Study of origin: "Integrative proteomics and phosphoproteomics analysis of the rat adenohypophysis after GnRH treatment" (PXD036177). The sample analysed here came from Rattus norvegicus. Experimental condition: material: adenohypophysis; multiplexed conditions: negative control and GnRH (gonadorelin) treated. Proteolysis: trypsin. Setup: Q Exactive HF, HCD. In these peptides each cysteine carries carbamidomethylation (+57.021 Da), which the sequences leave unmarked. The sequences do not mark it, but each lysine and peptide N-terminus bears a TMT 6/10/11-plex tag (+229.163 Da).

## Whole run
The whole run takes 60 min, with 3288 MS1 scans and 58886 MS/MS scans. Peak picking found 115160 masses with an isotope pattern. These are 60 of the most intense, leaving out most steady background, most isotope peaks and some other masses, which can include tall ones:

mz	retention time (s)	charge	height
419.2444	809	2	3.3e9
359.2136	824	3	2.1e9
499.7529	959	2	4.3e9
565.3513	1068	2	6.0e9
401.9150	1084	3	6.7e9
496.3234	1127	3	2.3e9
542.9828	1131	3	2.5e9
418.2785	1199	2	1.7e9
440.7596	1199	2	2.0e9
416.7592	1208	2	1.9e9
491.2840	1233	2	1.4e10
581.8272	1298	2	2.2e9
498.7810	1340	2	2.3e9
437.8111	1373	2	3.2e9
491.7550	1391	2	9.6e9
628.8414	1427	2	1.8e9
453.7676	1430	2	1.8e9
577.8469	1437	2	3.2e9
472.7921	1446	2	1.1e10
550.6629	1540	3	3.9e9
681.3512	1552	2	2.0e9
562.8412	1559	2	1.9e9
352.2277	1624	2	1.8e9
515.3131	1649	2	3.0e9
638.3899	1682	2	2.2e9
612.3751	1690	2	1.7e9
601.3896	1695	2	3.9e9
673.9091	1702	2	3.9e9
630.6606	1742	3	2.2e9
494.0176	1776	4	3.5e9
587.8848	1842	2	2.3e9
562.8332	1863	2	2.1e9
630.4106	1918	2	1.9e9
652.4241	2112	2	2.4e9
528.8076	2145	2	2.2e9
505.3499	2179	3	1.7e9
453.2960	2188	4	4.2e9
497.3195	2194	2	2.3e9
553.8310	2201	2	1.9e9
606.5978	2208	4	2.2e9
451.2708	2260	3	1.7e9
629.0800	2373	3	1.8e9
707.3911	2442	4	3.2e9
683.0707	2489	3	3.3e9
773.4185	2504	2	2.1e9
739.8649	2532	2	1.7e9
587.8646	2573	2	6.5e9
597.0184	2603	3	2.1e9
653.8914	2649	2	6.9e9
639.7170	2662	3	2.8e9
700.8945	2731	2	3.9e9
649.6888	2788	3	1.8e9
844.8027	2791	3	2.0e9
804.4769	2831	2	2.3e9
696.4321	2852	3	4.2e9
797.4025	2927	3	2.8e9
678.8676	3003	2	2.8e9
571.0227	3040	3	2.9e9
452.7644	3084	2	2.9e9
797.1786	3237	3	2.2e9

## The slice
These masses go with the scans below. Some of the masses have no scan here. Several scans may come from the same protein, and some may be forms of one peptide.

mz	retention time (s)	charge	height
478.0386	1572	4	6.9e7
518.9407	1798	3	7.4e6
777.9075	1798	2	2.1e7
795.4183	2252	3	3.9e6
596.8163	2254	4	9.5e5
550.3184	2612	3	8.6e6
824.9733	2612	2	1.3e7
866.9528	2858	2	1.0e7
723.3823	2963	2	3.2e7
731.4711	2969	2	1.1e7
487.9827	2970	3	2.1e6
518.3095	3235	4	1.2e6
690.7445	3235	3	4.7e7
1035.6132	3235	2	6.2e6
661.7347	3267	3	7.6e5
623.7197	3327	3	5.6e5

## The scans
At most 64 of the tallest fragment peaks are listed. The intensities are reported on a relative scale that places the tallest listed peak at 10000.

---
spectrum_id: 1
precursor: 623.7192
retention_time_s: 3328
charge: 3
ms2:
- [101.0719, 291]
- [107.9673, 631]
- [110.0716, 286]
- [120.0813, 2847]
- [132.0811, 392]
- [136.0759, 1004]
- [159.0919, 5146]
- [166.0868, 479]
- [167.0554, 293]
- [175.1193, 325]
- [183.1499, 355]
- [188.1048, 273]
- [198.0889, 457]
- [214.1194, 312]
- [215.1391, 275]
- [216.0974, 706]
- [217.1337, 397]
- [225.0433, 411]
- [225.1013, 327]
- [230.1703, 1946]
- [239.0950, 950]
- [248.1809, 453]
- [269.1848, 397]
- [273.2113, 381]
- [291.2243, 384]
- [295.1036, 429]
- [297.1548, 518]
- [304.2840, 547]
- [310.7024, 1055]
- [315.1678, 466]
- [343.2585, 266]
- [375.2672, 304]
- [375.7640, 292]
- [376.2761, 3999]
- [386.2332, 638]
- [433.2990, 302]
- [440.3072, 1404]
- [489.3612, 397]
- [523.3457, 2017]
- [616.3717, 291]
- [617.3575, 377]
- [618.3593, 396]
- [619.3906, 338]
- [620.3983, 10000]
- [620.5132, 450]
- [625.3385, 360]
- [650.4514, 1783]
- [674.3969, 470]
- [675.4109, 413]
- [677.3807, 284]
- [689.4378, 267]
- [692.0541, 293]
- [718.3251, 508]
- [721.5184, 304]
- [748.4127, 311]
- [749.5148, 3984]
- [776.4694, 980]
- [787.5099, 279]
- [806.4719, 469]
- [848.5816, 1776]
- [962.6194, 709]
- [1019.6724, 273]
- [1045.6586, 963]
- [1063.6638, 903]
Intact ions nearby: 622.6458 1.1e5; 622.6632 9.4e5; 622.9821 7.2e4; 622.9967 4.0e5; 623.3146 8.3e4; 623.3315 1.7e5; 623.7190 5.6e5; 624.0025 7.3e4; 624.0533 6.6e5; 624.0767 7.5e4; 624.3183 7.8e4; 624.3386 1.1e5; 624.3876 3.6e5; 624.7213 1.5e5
Match: PLPLVVNTWPFK, high, 99%
Protein: N(4)-(Beta-N-acetylglucosaminyl)-L-asparaginase (Aga, P30919)
Ion assignments: [(620.40, "y3"), (159.09, "imm. W"), (376.28, "y1"), (749.51, "b5"), (120.08, "imm. F"), (523.35, "y2"), (230.17, "intact tag"), (650.45, "b4"), (848.58, "b6"), (440.31, "b2"), (310.70, "y3^2+"), (1045.66, "b8-H2O"), (1063.66, "b8"), (962.62, "b7"), (216.10, "int(NT)"), (297.15, "int(VNT-H2O)"), (806.47, "y4"), (315.17, "int(VNT)"), (198.09, "int(NT-H2O)"), (214.12, "int(VN)"), (721.52, "a5"), (188.10, "int(NT-CO)")]

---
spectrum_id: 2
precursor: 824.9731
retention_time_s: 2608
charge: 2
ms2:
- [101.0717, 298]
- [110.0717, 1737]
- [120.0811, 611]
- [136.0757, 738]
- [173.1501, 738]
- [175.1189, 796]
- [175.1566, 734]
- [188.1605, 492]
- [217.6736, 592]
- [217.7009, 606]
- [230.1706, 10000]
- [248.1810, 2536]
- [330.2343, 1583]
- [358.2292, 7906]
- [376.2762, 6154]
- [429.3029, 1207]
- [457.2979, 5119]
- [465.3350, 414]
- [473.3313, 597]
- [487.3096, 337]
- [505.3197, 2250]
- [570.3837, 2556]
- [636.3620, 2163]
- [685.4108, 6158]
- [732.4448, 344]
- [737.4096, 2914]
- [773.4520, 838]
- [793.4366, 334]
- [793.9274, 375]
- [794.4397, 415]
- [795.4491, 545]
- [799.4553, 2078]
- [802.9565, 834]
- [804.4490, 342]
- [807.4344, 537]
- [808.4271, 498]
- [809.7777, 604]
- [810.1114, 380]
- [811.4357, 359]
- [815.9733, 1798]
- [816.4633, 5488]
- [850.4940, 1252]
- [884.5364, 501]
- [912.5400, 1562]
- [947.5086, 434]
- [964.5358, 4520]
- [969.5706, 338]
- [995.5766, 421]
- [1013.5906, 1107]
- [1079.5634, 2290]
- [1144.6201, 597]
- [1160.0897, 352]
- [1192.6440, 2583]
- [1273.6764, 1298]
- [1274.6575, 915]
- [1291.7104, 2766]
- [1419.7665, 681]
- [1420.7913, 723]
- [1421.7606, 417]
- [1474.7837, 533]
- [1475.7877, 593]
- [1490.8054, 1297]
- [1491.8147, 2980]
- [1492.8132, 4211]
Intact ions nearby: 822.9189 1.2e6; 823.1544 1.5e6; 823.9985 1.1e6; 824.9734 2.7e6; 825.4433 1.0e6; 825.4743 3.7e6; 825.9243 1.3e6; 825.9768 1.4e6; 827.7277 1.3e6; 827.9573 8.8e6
Match: QVLDNLTMEK, high, 99%
Protein: Keratin, type I cytoskeletal 9 (KRT9, P35527, Homo sapiens) (or a close relative), a common contaminant
Ion assignments: [(230.17, "intact tag"), (358.23, "b1"), (685.41, "b4"), (376.28, "y1"), (816.46, "parent-NH3^2+"), (457.30, "b2"), (964.54, "y6"), (737.41, "y4"), (1291.71, "y9"), (1192.64, "y8"), (570.38, "b3"), (1079.56, "y7"), (505.32, "y2"), (636.36, "y3"), (799.46, "b5"), (815.97, "parent-H2O^2+"), (330.23, "a1"), (912.54, "b6"), (1273.68, "b9"), (850.49, "y5"), (429.30, "a2"), (1013.59, "b7"), (1144.62, "b8"), (947.51, "y6-NH3"), (995.58, "b7-H2O"), (487.31, "y2-H2O"), (101.07, "imm. Q")]

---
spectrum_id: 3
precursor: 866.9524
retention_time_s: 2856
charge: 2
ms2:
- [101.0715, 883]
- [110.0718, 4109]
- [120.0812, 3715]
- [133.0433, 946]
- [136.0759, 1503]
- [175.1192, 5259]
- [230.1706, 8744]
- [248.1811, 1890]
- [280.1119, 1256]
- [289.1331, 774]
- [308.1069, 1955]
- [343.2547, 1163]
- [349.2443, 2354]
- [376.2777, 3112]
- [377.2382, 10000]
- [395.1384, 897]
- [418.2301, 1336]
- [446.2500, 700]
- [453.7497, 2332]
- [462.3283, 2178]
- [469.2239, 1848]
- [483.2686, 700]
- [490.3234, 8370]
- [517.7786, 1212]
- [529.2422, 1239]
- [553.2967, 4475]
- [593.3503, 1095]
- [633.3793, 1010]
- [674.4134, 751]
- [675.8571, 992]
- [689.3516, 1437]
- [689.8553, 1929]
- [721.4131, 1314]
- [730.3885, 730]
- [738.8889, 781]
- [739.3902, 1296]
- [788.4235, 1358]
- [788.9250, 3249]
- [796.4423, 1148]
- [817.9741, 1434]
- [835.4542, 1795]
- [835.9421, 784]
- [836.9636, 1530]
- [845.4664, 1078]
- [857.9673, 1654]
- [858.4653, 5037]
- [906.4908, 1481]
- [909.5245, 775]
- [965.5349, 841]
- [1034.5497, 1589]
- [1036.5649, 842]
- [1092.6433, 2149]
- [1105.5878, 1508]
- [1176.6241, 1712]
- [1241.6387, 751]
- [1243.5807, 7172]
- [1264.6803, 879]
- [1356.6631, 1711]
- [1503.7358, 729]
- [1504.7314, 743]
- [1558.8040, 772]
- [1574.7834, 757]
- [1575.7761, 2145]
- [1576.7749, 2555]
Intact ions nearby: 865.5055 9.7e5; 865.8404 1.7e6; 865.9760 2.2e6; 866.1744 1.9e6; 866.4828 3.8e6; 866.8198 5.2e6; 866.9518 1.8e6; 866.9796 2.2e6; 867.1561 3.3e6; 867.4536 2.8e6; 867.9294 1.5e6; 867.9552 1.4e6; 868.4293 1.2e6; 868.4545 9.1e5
Match: FLPSYQAVEYMR, high, 99%
Protein: N(4)-(Beta-N-acetylglucosaminyl)-L-asparaginase (Aga, P30919)
Ion assignments: [(377.24, "b1"), (230.17, "intact tag"), (490.32, "b2"), (1243.58, "y10"), (175.12, "y1"), (120.08, "imm. F"), (349.24, "a1"), (462.33, "a2"), (469.22, "y3"), (1356.66, "y11"), (136.08, "imm. Y"), (101.07, "imm. Q"), (1264.68, "b9"), (1036.56, "b7"), (965.53, "b6"), (289.13, "y2-NH3"), (674.41, "b4")]

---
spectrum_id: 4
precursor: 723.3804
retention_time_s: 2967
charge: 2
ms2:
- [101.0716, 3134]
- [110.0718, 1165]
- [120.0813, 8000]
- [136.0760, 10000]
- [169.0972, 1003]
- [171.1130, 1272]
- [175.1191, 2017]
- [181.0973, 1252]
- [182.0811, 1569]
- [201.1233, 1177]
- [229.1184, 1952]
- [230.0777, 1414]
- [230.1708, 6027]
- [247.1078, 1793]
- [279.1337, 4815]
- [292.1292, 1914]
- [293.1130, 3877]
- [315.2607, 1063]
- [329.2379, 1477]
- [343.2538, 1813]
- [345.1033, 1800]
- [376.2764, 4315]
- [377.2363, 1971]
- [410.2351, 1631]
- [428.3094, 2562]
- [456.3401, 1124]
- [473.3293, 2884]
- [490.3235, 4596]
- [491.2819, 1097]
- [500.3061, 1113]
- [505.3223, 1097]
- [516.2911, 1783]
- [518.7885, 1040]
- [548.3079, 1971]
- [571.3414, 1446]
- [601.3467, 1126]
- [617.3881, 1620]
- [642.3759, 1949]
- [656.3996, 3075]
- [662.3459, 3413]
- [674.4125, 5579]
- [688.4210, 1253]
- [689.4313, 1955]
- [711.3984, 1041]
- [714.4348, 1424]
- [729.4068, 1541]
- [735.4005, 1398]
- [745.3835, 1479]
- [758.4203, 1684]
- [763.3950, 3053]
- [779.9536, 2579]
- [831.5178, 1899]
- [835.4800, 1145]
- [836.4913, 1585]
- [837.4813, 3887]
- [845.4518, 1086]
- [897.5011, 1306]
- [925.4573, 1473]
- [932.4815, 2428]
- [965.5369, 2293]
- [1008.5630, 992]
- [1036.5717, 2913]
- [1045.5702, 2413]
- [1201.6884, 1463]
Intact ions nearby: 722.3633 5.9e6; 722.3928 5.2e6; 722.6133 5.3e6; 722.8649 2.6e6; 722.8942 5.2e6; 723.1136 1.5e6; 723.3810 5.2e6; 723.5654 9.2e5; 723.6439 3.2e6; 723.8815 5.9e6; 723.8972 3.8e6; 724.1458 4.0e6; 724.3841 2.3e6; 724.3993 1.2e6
Against scan 3, this peptide measures about 287.14 Da lighter. The peaks in common include that scan's b1, b2, b4, b6 and b7. Shifted by that mass: that scan's y3 to 182.08 (y1 here).
Match: FLPSYQAVEY, high, 99%
Protein: N(4)-(Beta-N-acetylglucosaminyl)-L-asparaginase (Aga, P30919)
Ion assignments: [(136.08, "imm. Y"), (120.08, "imm. F"), (230.17, "intact tag"), (674.41, "b4"), (490.32, "b2"), (837.48, "b5"), (293.11, "y2-H2O"), (101.07, "imm. Q"), (656.40, "b4-H2O"), (1036.57, "b7"), (965.54, "b6"), (377.24, "b1"), (182.08, "y1")]

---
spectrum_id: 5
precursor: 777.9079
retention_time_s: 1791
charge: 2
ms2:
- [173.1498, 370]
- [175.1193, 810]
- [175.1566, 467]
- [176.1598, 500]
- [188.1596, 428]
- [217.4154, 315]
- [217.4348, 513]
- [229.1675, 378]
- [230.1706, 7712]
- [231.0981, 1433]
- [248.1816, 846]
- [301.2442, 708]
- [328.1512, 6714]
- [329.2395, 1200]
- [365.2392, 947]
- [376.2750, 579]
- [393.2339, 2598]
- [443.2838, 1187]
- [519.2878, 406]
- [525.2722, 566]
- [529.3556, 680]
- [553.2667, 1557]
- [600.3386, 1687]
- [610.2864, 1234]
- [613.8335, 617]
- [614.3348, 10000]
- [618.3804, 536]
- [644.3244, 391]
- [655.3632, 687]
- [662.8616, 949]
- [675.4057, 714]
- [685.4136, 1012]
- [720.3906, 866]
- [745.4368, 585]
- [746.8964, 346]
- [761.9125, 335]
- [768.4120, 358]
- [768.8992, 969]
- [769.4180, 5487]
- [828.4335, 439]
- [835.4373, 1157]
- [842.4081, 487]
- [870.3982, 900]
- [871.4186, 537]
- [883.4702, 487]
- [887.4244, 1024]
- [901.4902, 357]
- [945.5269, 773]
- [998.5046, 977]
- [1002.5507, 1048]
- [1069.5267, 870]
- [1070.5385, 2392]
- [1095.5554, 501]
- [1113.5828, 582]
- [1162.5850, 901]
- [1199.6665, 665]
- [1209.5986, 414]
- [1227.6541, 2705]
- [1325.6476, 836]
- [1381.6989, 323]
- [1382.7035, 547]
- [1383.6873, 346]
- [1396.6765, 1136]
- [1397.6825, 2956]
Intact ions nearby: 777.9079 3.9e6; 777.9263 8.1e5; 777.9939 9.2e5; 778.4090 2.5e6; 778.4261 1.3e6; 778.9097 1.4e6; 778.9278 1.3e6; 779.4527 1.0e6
Match: YCGPYKPPD, high, 99%
Protein: N(4)-(Beta-N-acetylglucosaminyl)-L-asparaginase (Aga, P30919)
Ion assignments: [(614.33, "b6^2+"), (230.17, "intact tag"), (328.15, "y3"), (1227.65, "b6"), (393.23, "b1"), (553.27, "b2"), (231.10, "y2"), (610.29, "b3"), (1002.55, "y7"), (685.41, "y4"), (768.90, "parent-H2O^2+"), (662.86, "b7^2+"), (365.24, "a1"), (1162.59, "y8"), (870.40, "b5"), (945.53, "y6"), (675.41, "int(GPYK)"), (1199.67, "a6"), (525.27, "a2"), (618.38, "int(PYK)"), (842.41, "a5")]

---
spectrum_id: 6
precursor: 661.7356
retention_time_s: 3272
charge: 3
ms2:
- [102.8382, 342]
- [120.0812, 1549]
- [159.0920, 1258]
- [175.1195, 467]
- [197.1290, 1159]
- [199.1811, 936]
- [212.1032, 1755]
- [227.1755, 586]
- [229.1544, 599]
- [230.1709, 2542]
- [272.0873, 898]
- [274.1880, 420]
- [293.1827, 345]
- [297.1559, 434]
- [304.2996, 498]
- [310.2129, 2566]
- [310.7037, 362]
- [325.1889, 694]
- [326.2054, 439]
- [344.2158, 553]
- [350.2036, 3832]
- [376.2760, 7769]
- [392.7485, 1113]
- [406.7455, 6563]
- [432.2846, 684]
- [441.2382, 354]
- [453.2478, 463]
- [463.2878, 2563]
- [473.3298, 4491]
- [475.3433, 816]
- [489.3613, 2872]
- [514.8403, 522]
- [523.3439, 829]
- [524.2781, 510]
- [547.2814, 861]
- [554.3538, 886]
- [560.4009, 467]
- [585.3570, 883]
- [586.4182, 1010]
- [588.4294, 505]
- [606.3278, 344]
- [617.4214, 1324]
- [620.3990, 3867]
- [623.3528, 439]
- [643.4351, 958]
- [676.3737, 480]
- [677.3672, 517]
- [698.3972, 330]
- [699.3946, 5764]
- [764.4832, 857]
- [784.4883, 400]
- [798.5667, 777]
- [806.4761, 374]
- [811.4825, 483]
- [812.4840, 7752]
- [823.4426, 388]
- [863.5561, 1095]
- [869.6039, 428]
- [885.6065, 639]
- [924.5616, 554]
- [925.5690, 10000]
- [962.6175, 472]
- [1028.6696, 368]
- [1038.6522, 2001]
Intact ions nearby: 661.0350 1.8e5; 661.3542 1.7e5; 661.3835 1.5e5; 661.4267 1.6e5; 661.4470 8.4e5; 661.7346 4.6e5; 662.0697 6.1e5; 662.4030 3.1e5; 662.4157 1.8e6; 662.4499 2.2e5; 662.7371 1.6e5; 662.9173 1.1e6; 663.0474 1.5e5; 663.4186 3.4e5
Compared with scan 1, the neutral mass is about 114.05 Da heavier. Recurring here: that scan's y1, y2, y3, y3^2+ and y4. Moved by the same mass: scan 1's b2 to 554.35 (b3 here), b4 to 764.48 (b5 here), b5 to 863.56 (b6 here), b6 to 962.62 (b7 here).
Match: NPLPLVVNTWPFK, high, 99%
Protein: N(4)-(Beta-N-acetylglucosaminyl)-L-asparaginase (Aga, P30919)
Ion assignments: [(376.28, "y1"), (620.40, "y3"), (310.21, "int(PLV)"), (230.17, "intact tag"), (120.08, "imm. F"), (159.09, "imm. W"), (863.56, "b6"), (554.35, "b3"), (764.48, "b5"), (523.34, "y2"), (344.22, "b1"), (811.48, "y12-H2O^2+"), (962.62, "b7"), (806.48, "y4"), (310.70, "y3^2+")]

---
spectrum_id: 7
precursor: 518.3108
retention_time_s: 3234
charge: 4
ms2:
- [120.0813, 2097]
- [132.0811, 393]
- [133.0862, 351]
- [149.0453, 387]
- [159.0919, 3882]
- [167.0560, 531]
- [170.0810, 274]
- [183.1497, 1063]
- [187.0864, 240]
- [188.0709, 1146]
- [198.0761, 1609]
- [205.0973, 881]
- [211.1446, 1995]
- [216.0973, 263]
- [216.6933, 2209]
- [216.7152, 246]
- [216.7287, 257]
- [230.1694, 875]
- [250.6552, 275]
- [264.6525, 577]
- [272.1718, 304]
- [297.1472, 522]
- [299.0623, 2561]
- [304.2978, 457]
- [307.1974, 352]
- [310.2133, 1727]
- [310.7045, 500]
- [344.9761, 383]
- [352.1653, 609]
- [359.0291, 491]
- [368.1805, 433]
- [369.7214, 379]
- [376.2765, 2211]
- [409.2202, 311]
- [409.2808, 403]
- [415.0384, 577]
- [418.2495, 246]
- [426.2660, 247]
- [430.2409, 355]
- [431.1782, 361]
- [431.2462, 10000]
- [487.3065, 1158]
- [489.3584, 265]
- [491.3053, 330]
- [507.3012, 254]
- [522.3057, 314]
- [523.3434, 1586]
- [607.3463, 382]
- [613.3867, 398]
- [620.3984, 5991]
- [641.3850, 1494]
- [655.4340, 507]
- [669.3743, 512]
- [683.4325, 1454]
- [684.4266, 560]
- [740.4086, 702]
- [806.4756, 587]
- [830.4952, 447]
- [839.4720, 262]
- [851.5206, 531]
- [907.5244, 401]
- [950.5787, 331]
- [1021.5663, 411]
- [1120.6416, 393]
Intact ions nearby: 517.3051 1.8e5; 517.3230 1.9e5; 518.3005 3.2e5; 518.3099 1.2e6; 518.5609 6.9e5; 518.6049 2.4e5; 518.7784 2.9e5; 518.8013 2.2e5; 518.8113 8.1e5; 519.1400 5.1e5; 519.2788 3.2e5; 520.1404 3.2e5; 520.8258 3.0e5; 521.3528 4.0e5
Compared with scan 6, this peptide measures about 87.03 Da heavier. Shared peaks include that scan's y1, y2, y3, y3^2+ and y4. Shifted by that mass: that scan's b1 to 431.25 (b2 here), b3 to 641.39 (b4 here), b5 to 851.52 (b6 here), b6 to 950.58 (b7 here).
Match: SNPLPLVVNTWPFK, high, 99%
Protein: N(4)-(Beta-N-acetylglucosaminyl)-L-asparaginase (Aga, P30919)
Ion assignments: [(431.25, "b2"), (620.40, "y3"), (159.09, "imm. W"), (376.28, "y1"), (120.08, "imm. F"), (211.14, "int(PL)"), (310.21, "int(PLV)"), (523.34, "y2"), (641.39, "b4"), (183.15, "int(PL-CO)"), (230.17, "intact tag"), (806.48, "y4"), (851.52, "b6"), (310.70, "y3^2+"), (1021.57, "y6"), (409.28, "int(PLVV)"), (907.52, "y5"), (613.39, "a4"), (1120.64, "y7"), (950.58, "b7"), (216.10, "int(NT)")]

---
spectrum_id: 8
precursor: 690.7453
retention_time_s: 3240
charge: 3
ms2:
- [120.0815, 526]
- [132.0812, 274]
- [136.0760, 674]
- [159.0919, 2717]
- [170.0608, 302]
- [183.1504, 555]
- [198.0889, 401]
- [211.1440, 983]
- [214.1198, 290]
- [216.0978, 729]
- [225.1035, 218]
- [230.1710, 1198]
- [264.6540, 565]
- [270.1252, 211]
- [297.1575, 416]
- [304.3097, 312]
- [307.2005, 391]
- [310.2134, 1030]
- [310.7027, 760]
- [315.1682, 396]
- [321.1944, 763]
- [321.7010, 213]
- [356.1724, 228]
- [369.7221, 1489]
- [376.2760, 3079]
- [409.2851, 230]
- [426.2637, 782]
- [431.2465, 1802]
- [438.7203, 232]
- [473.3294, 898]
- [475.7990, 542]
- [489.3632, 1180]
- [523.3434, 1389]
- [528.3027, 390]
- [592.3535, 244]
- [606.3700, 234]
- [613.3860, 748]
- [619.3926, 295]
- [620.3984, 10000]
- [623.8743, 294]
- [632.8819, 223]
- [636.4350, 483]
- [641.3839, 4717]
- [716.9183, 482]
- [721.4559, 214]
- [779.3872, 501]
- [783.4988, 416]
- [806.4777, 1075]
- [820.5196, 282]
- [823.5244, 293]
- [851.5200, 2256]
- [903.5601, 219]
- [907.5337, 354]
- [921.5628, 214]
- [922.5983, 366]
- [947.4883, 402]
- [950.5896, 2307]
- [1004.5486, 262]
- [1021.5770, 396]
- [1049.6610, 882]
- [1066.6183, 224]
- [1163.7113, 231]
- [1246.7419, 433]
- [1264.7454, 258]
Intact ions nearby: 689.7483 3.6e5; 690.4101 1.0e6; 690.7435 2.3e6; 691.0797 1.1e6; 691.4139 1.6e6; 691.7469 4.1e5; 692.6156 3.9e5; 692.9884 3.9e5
Same neutral mass as scan 7, at another charge and at about the same time. The peaks in common include that scan's b7, y1, y2, y3, y3^2+, y4, y5 and y6.
Match: SNPLPLVVNTWPFK, high, 99%
Protein: N(4)-(Beta-N-acetylglucosaminyl)-L-asparaginase (Aga, P30919)
Ion assignments: [(620.40, "y3"), (641.38, "b4"), (376.28, "y1"), (159.09, "imm. W"), (950.59, "b7"), (851.52, "b6"), (431.25, "b2"), (523.34, "y2"), (230.17, "intact tag"), (806.48, "y4"), (310.21, "int(PLV)"), (211.14, "int(PL)"), (1049.66, "b8"), (310.70, "y3^2+"), (613.39, "a4"), (216.10, "int(NT)"), (183.15, "int(PL-CO)"), (120.08, "imm. F"), (1246.74, "b10-H2O"), (297.16, "int(VNT-H2O)"), (198.09, "int(NT-H2O)"), (315.17, "int(VNT)"), (1021.58, "y6"), (528.30, "b3"), (922.60, "a7"), (907.53, "y5"), (823.52, "a6"), (214.12, "int(VN)"), (1004.55, "y6-NH3"), (1264.75, "b10"), (1163.71, "b9"), (409.29, "int(PLVV)")]

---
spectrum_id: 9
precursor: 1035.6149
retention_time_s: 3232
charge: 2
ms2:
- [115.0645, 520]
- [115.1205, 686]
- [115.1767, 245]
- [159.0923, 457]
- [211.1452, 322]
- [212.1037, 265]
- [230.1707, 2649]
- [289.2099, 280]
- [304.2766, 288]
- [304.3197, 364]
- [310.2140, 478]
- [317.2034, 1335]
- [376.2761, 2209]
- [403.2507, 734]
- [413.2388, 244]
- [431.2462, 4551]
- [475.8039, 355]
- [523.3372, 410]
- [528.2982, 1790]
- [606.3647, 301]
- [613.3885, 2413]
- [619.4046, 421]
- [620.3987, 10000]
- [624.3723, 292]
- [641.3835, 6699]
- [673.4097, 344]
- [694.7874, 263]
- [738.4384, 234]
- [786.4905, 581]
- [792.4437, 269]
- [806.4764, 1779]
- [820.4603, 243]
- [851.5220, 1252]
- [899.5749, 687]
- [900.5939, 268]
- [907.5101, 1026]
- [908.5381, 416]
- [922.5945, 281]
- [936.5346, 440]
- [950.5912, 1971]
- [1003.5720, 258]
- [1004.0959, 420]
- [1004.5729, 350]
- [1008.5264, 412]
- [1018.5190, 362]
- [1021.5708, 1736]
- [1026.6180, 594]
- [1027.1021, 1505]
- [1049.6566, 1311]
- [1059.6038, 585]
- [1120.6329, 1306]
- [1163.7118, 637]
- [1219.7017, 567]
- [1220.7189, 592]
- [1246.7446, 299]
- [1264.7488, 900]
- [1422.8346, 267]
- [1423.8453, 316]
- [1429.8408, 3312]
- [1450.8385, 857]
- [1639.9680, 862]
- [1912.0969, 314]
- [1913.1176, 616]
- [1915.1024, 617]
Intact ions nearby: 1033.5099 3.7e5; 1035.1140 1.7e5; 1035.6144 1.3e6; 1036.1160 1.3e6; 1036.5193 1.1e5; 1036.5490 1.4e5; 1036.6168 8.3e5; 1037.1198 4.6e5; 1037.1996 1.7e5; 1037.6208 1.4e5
The same neutral mass as scan 7, in a different charge state and at about the same time. Shared peaks include scan 7's b4, b6, b7, y1, y3, y4, y6 and y7.
Match: SNPLPLVVNTWPFK, high, 99%
Protein: N(4)-(Beta-N-acetylglucosaminyl)-L-asparaginase (Aga, P30919)
Ion assignments: [(620.40, "y3"), (641.38, "b4"), (431.25, "b2"), (1429.84, "y10"), (230.17, "intact tag"), (613.39, "a4"), (376.28, "y1"), (950.59, "b7"), (528.30, "b3"), (806.48, "y4"), (1021.57, "y6"), (1027.10, "parent-NH3^2+"), (317.20, "b1"), (1049.66, "b8"), (1120.63, "y7"), (851.52, "b6"), (1264.75, "b10"), (1639.97, "y12"), (1450.84, "b11"), (403.25, "a2"), (1163.71, "b9"), (1026.62, "parent-H2O^2+"), (1219.70, "y8"), (310.21, "int(PLV)"), (159.09, "imm. W"), (211.15, "int(PL)"), (1423.85, "a11 13C"), (1246.74, "b10-H2O"), (624.37, "int(PLVVNT)"), (922.59, "a7"), (289.21, "a1"), (1422.83, "a11"), (212.10, "int(NP)"), (413.24, "b2-H2O"), (738.44, "b5")]

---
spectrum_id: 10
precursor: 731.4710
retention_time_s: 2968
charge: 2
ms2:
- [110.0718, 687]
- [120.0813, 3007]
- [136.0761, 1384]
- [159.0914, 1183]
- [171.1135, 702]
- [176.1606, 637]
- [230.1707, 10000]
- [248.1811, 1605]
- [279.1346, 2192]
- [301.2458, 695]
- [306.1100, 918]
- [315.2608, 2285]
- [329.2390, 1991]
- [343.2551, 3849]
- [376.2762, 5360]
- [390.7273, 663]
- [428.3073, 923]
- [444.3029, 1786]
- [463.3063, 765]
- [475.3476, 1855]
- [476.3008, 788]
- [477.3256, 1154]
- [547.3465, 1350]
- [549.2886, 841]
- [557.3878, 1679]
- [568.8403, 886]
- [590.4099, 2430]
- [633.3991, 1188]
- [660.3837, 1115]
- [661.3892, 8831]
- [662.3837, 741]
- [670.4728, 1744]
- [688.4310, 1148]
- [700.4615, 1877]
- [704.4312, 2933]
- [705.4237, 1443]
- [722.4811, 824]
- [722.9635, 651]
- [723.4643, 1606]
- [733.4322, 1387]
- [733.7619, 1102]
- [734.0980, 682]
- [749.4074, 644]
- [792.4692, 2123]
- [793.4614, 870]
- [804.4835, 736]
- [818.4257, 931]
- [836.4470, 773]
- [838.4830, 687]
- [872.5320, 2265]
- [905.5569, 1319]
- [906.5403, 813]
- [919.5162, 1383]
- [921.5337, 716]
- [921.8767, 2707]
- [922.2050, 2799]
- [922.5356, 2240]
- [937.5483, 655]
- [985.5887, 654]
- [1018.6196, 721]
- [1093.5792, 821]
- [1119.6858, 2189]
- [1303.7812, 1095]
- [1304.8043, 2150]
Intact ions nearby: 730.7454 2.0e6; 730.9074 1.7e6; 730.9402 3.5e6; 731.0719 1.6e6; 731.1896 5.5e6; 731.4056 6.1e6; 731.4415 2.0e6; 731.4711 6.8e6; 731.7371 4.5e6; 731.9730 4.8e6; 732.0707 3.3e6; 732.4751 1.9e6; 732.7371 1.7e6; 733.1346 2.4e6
Match: ITLLSDLTK, high, 99%
Protein: Thioredoxin-dependent peroxide reductase, mitochondrial (Prdx3, Q9Z0V6)
Ion assignments: [(230.17, "intact tag"), (376.28, "y1"), (343.26, "b1"), (590.41, "y3"), (315.26, "a1"), (872.53, "b6"), (1119.69, "y8"), (792.47, "y5"), (444.30, "b2"), (670.47, "b4"), (557.39, "b3"), (905.56, "y6"), (477.33, "y2"), (722.96, "parent-NH3^2+")]

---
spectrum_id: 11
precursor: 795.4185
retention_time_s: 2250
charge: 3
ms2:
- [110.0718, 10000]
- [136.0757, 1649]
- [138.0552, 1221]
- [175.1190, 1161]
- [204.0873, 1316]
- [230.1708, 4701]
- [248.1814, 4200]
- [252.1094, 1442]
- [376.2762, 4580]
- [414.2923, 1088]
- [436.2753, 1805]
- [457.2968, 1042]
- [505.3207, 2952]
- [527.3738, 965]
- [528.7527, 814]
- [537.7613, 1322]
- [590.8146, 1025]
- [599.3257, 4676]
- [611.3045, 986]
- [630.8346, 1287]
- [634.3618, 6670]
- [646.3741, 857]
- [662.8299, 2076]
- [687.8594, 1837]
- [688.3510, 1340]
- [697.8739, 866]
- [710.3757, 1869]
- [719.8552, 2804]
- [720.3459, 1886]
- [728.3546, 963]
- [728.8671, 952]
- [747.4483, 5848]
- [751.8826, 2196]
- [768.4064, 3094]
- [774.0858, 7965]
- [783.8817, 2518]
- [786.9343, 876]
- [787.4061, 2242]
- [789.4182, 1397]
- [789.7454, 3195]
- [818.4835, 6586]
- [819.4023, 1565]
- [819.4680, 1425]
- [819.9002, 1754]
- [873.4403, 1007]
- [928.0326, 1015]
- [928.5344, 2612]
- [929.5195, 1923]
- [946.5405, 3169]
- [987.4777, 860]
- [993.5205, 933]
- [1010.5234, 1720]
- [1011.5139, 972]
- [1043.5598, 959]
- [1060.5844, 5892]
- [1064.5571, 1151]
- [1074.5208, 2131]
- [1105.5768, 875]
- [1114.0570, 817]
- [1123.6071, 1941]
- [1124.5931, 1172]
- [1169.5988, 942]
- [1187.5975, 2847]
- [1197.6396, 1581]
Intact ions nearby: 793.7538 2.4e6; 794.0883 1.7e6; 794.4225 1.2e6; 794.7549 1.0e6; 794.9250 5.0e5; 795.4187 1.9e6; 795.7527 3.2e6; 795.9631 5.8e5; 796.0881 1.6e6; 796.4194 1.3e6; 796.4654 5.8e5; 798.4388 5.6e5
Match: SFM[Oxidation]VYNSLHNQAIEEK, high, 99%
Protein: N(4)-(Beta-N-acetylglucosaminyl)-L-asparaginase (Aga, P30919)
Ion assignments: [(110.07, "imm. H"), (774.09, "parent-CH4SO^3+"), (634.36, "y3"), (818.48, "y5"), (1060.58, "y7"), (747.45, "y4"), (230.17, "intact tag"), (599.33, "y8^2+"), (376.28, "y1"), (789.75, "parent-NH3^3+"), (946.54, "y6"), (505.32, "y2"), (1187.60, "b8"), (719.86, "b10^2+"), (928.53, "y6-H2O"), (783.88, "b11^2+"), (1074.52, "b7"), (662.83, "b9^2+"), (1123.61, "b8-CH4SO"), (929.52, "y6-NH3"), (710.38, "b4"), (436.28, "a2"), (819.90, "b12^2+ 13C"), (136.08, "imm. Y"), (1197.64, "y8"), (819.40, "b12^2+"), (252.11, "int(HN)"), (789.42, "parent-H2O^3+"), (590.81, "y8-NH3^2+"), (873.44, "b5"), (611.30, "b3"), (1043.56, "y7-NH3"), (1169.60, "b8-H2O"), (987.48, "b6"), (646.37, "b4-CH4SO")]

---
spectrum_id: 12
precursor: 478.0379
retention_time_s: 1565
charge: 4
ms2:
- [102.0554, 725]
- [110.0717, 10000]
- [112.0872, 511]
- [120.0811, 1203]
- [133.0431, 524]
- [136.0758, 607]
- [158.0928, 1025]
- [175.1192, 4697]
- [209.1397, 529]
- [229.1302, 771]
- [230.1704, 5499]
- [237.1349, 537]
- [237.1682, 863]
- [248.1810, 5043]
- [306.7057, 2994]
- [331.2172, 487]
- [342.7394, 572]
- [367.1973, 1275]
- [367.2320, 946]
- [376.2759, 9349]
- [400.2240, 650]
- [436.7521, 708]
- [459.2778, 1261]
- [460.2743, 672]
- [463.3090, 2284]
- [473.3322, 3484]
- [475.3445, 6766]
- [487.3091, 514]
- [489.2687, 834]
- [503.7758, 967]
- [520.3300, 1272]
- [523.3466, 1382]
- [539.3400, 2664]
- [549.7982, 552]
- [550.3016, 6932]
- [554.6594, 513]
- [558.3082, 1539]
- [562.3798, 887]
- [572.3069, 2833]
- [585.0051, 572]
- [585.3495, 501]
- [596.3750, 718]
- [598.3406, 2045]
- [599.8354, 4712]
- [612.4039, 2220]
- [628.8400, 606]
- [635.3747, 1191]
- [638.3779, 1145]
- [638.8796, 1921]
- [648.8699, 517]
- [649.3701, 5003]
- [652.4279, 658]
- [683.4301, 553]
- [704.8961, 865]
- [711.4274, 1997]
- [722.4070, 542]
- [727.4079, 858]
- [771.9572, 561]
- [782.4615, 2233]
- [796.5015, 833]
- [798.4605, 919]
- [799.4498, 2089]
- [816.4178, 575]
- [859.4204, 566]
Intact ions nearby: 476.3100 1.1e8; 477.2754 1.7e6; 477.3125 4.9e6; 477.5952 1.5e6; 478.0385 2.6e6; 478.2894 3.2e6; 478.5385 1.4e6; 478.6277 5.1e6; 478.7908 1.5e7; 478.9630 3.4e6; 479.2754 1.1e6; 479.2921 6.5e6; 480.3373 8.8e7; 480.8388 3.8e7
Match: no peptide assigned

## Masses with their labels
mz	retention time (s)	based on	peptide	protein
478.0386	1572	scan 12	unknown	-
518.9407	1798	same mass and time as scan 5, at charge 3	YCGPYKPPD	Aga
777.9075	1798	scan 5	YCGPYKPPD	Aga
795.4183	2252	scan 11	SFM[Oxidation]VYNSLHNQAIEEK	Aga
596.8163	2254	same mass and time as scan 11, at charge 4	SFM[Oxidation]VYNSLHNQAIEEK	Aga
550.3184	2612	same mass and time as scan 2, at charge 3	QVLDNLTMEK	KRT9 of Homo sapiens (or a close relative), a contaminant
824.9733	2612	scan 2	QVLDNLTMEK	KRT9 of Homo sapiens (or a close relative), a contaminant
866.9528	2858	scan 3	FLPSYQAVEYMR	Aga
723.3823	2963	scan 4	FLPSYQAVEY	Aga
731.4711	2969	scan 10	ITLLSDLTK	Prdx3
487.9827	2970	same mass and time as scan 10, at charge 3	ITLLSDLTK	Prdx3
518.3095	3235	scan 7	SNPLPLVVNTWPFK	Aga
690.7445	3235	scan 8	SNPLPLVVNTWPFK	Aga
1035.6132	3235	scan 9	SNPLPLVVNTWPFK	Aga
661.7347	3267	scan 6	NPLPLVVNTWPFK	Aga
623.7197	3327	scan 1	PLPLVVNTWPFK	Aga

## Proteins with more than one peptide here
- Scans 1, 3, 4, 5, 6, 7, 8, 9 and 11: 7 peptides of N(4)-(Beta-N-acetylglucosaminyl)-L-asparaginase (Aga, P30919). These scans cover residues 24-37, 178-186, 265-276 and 326-341 of its 345 residues.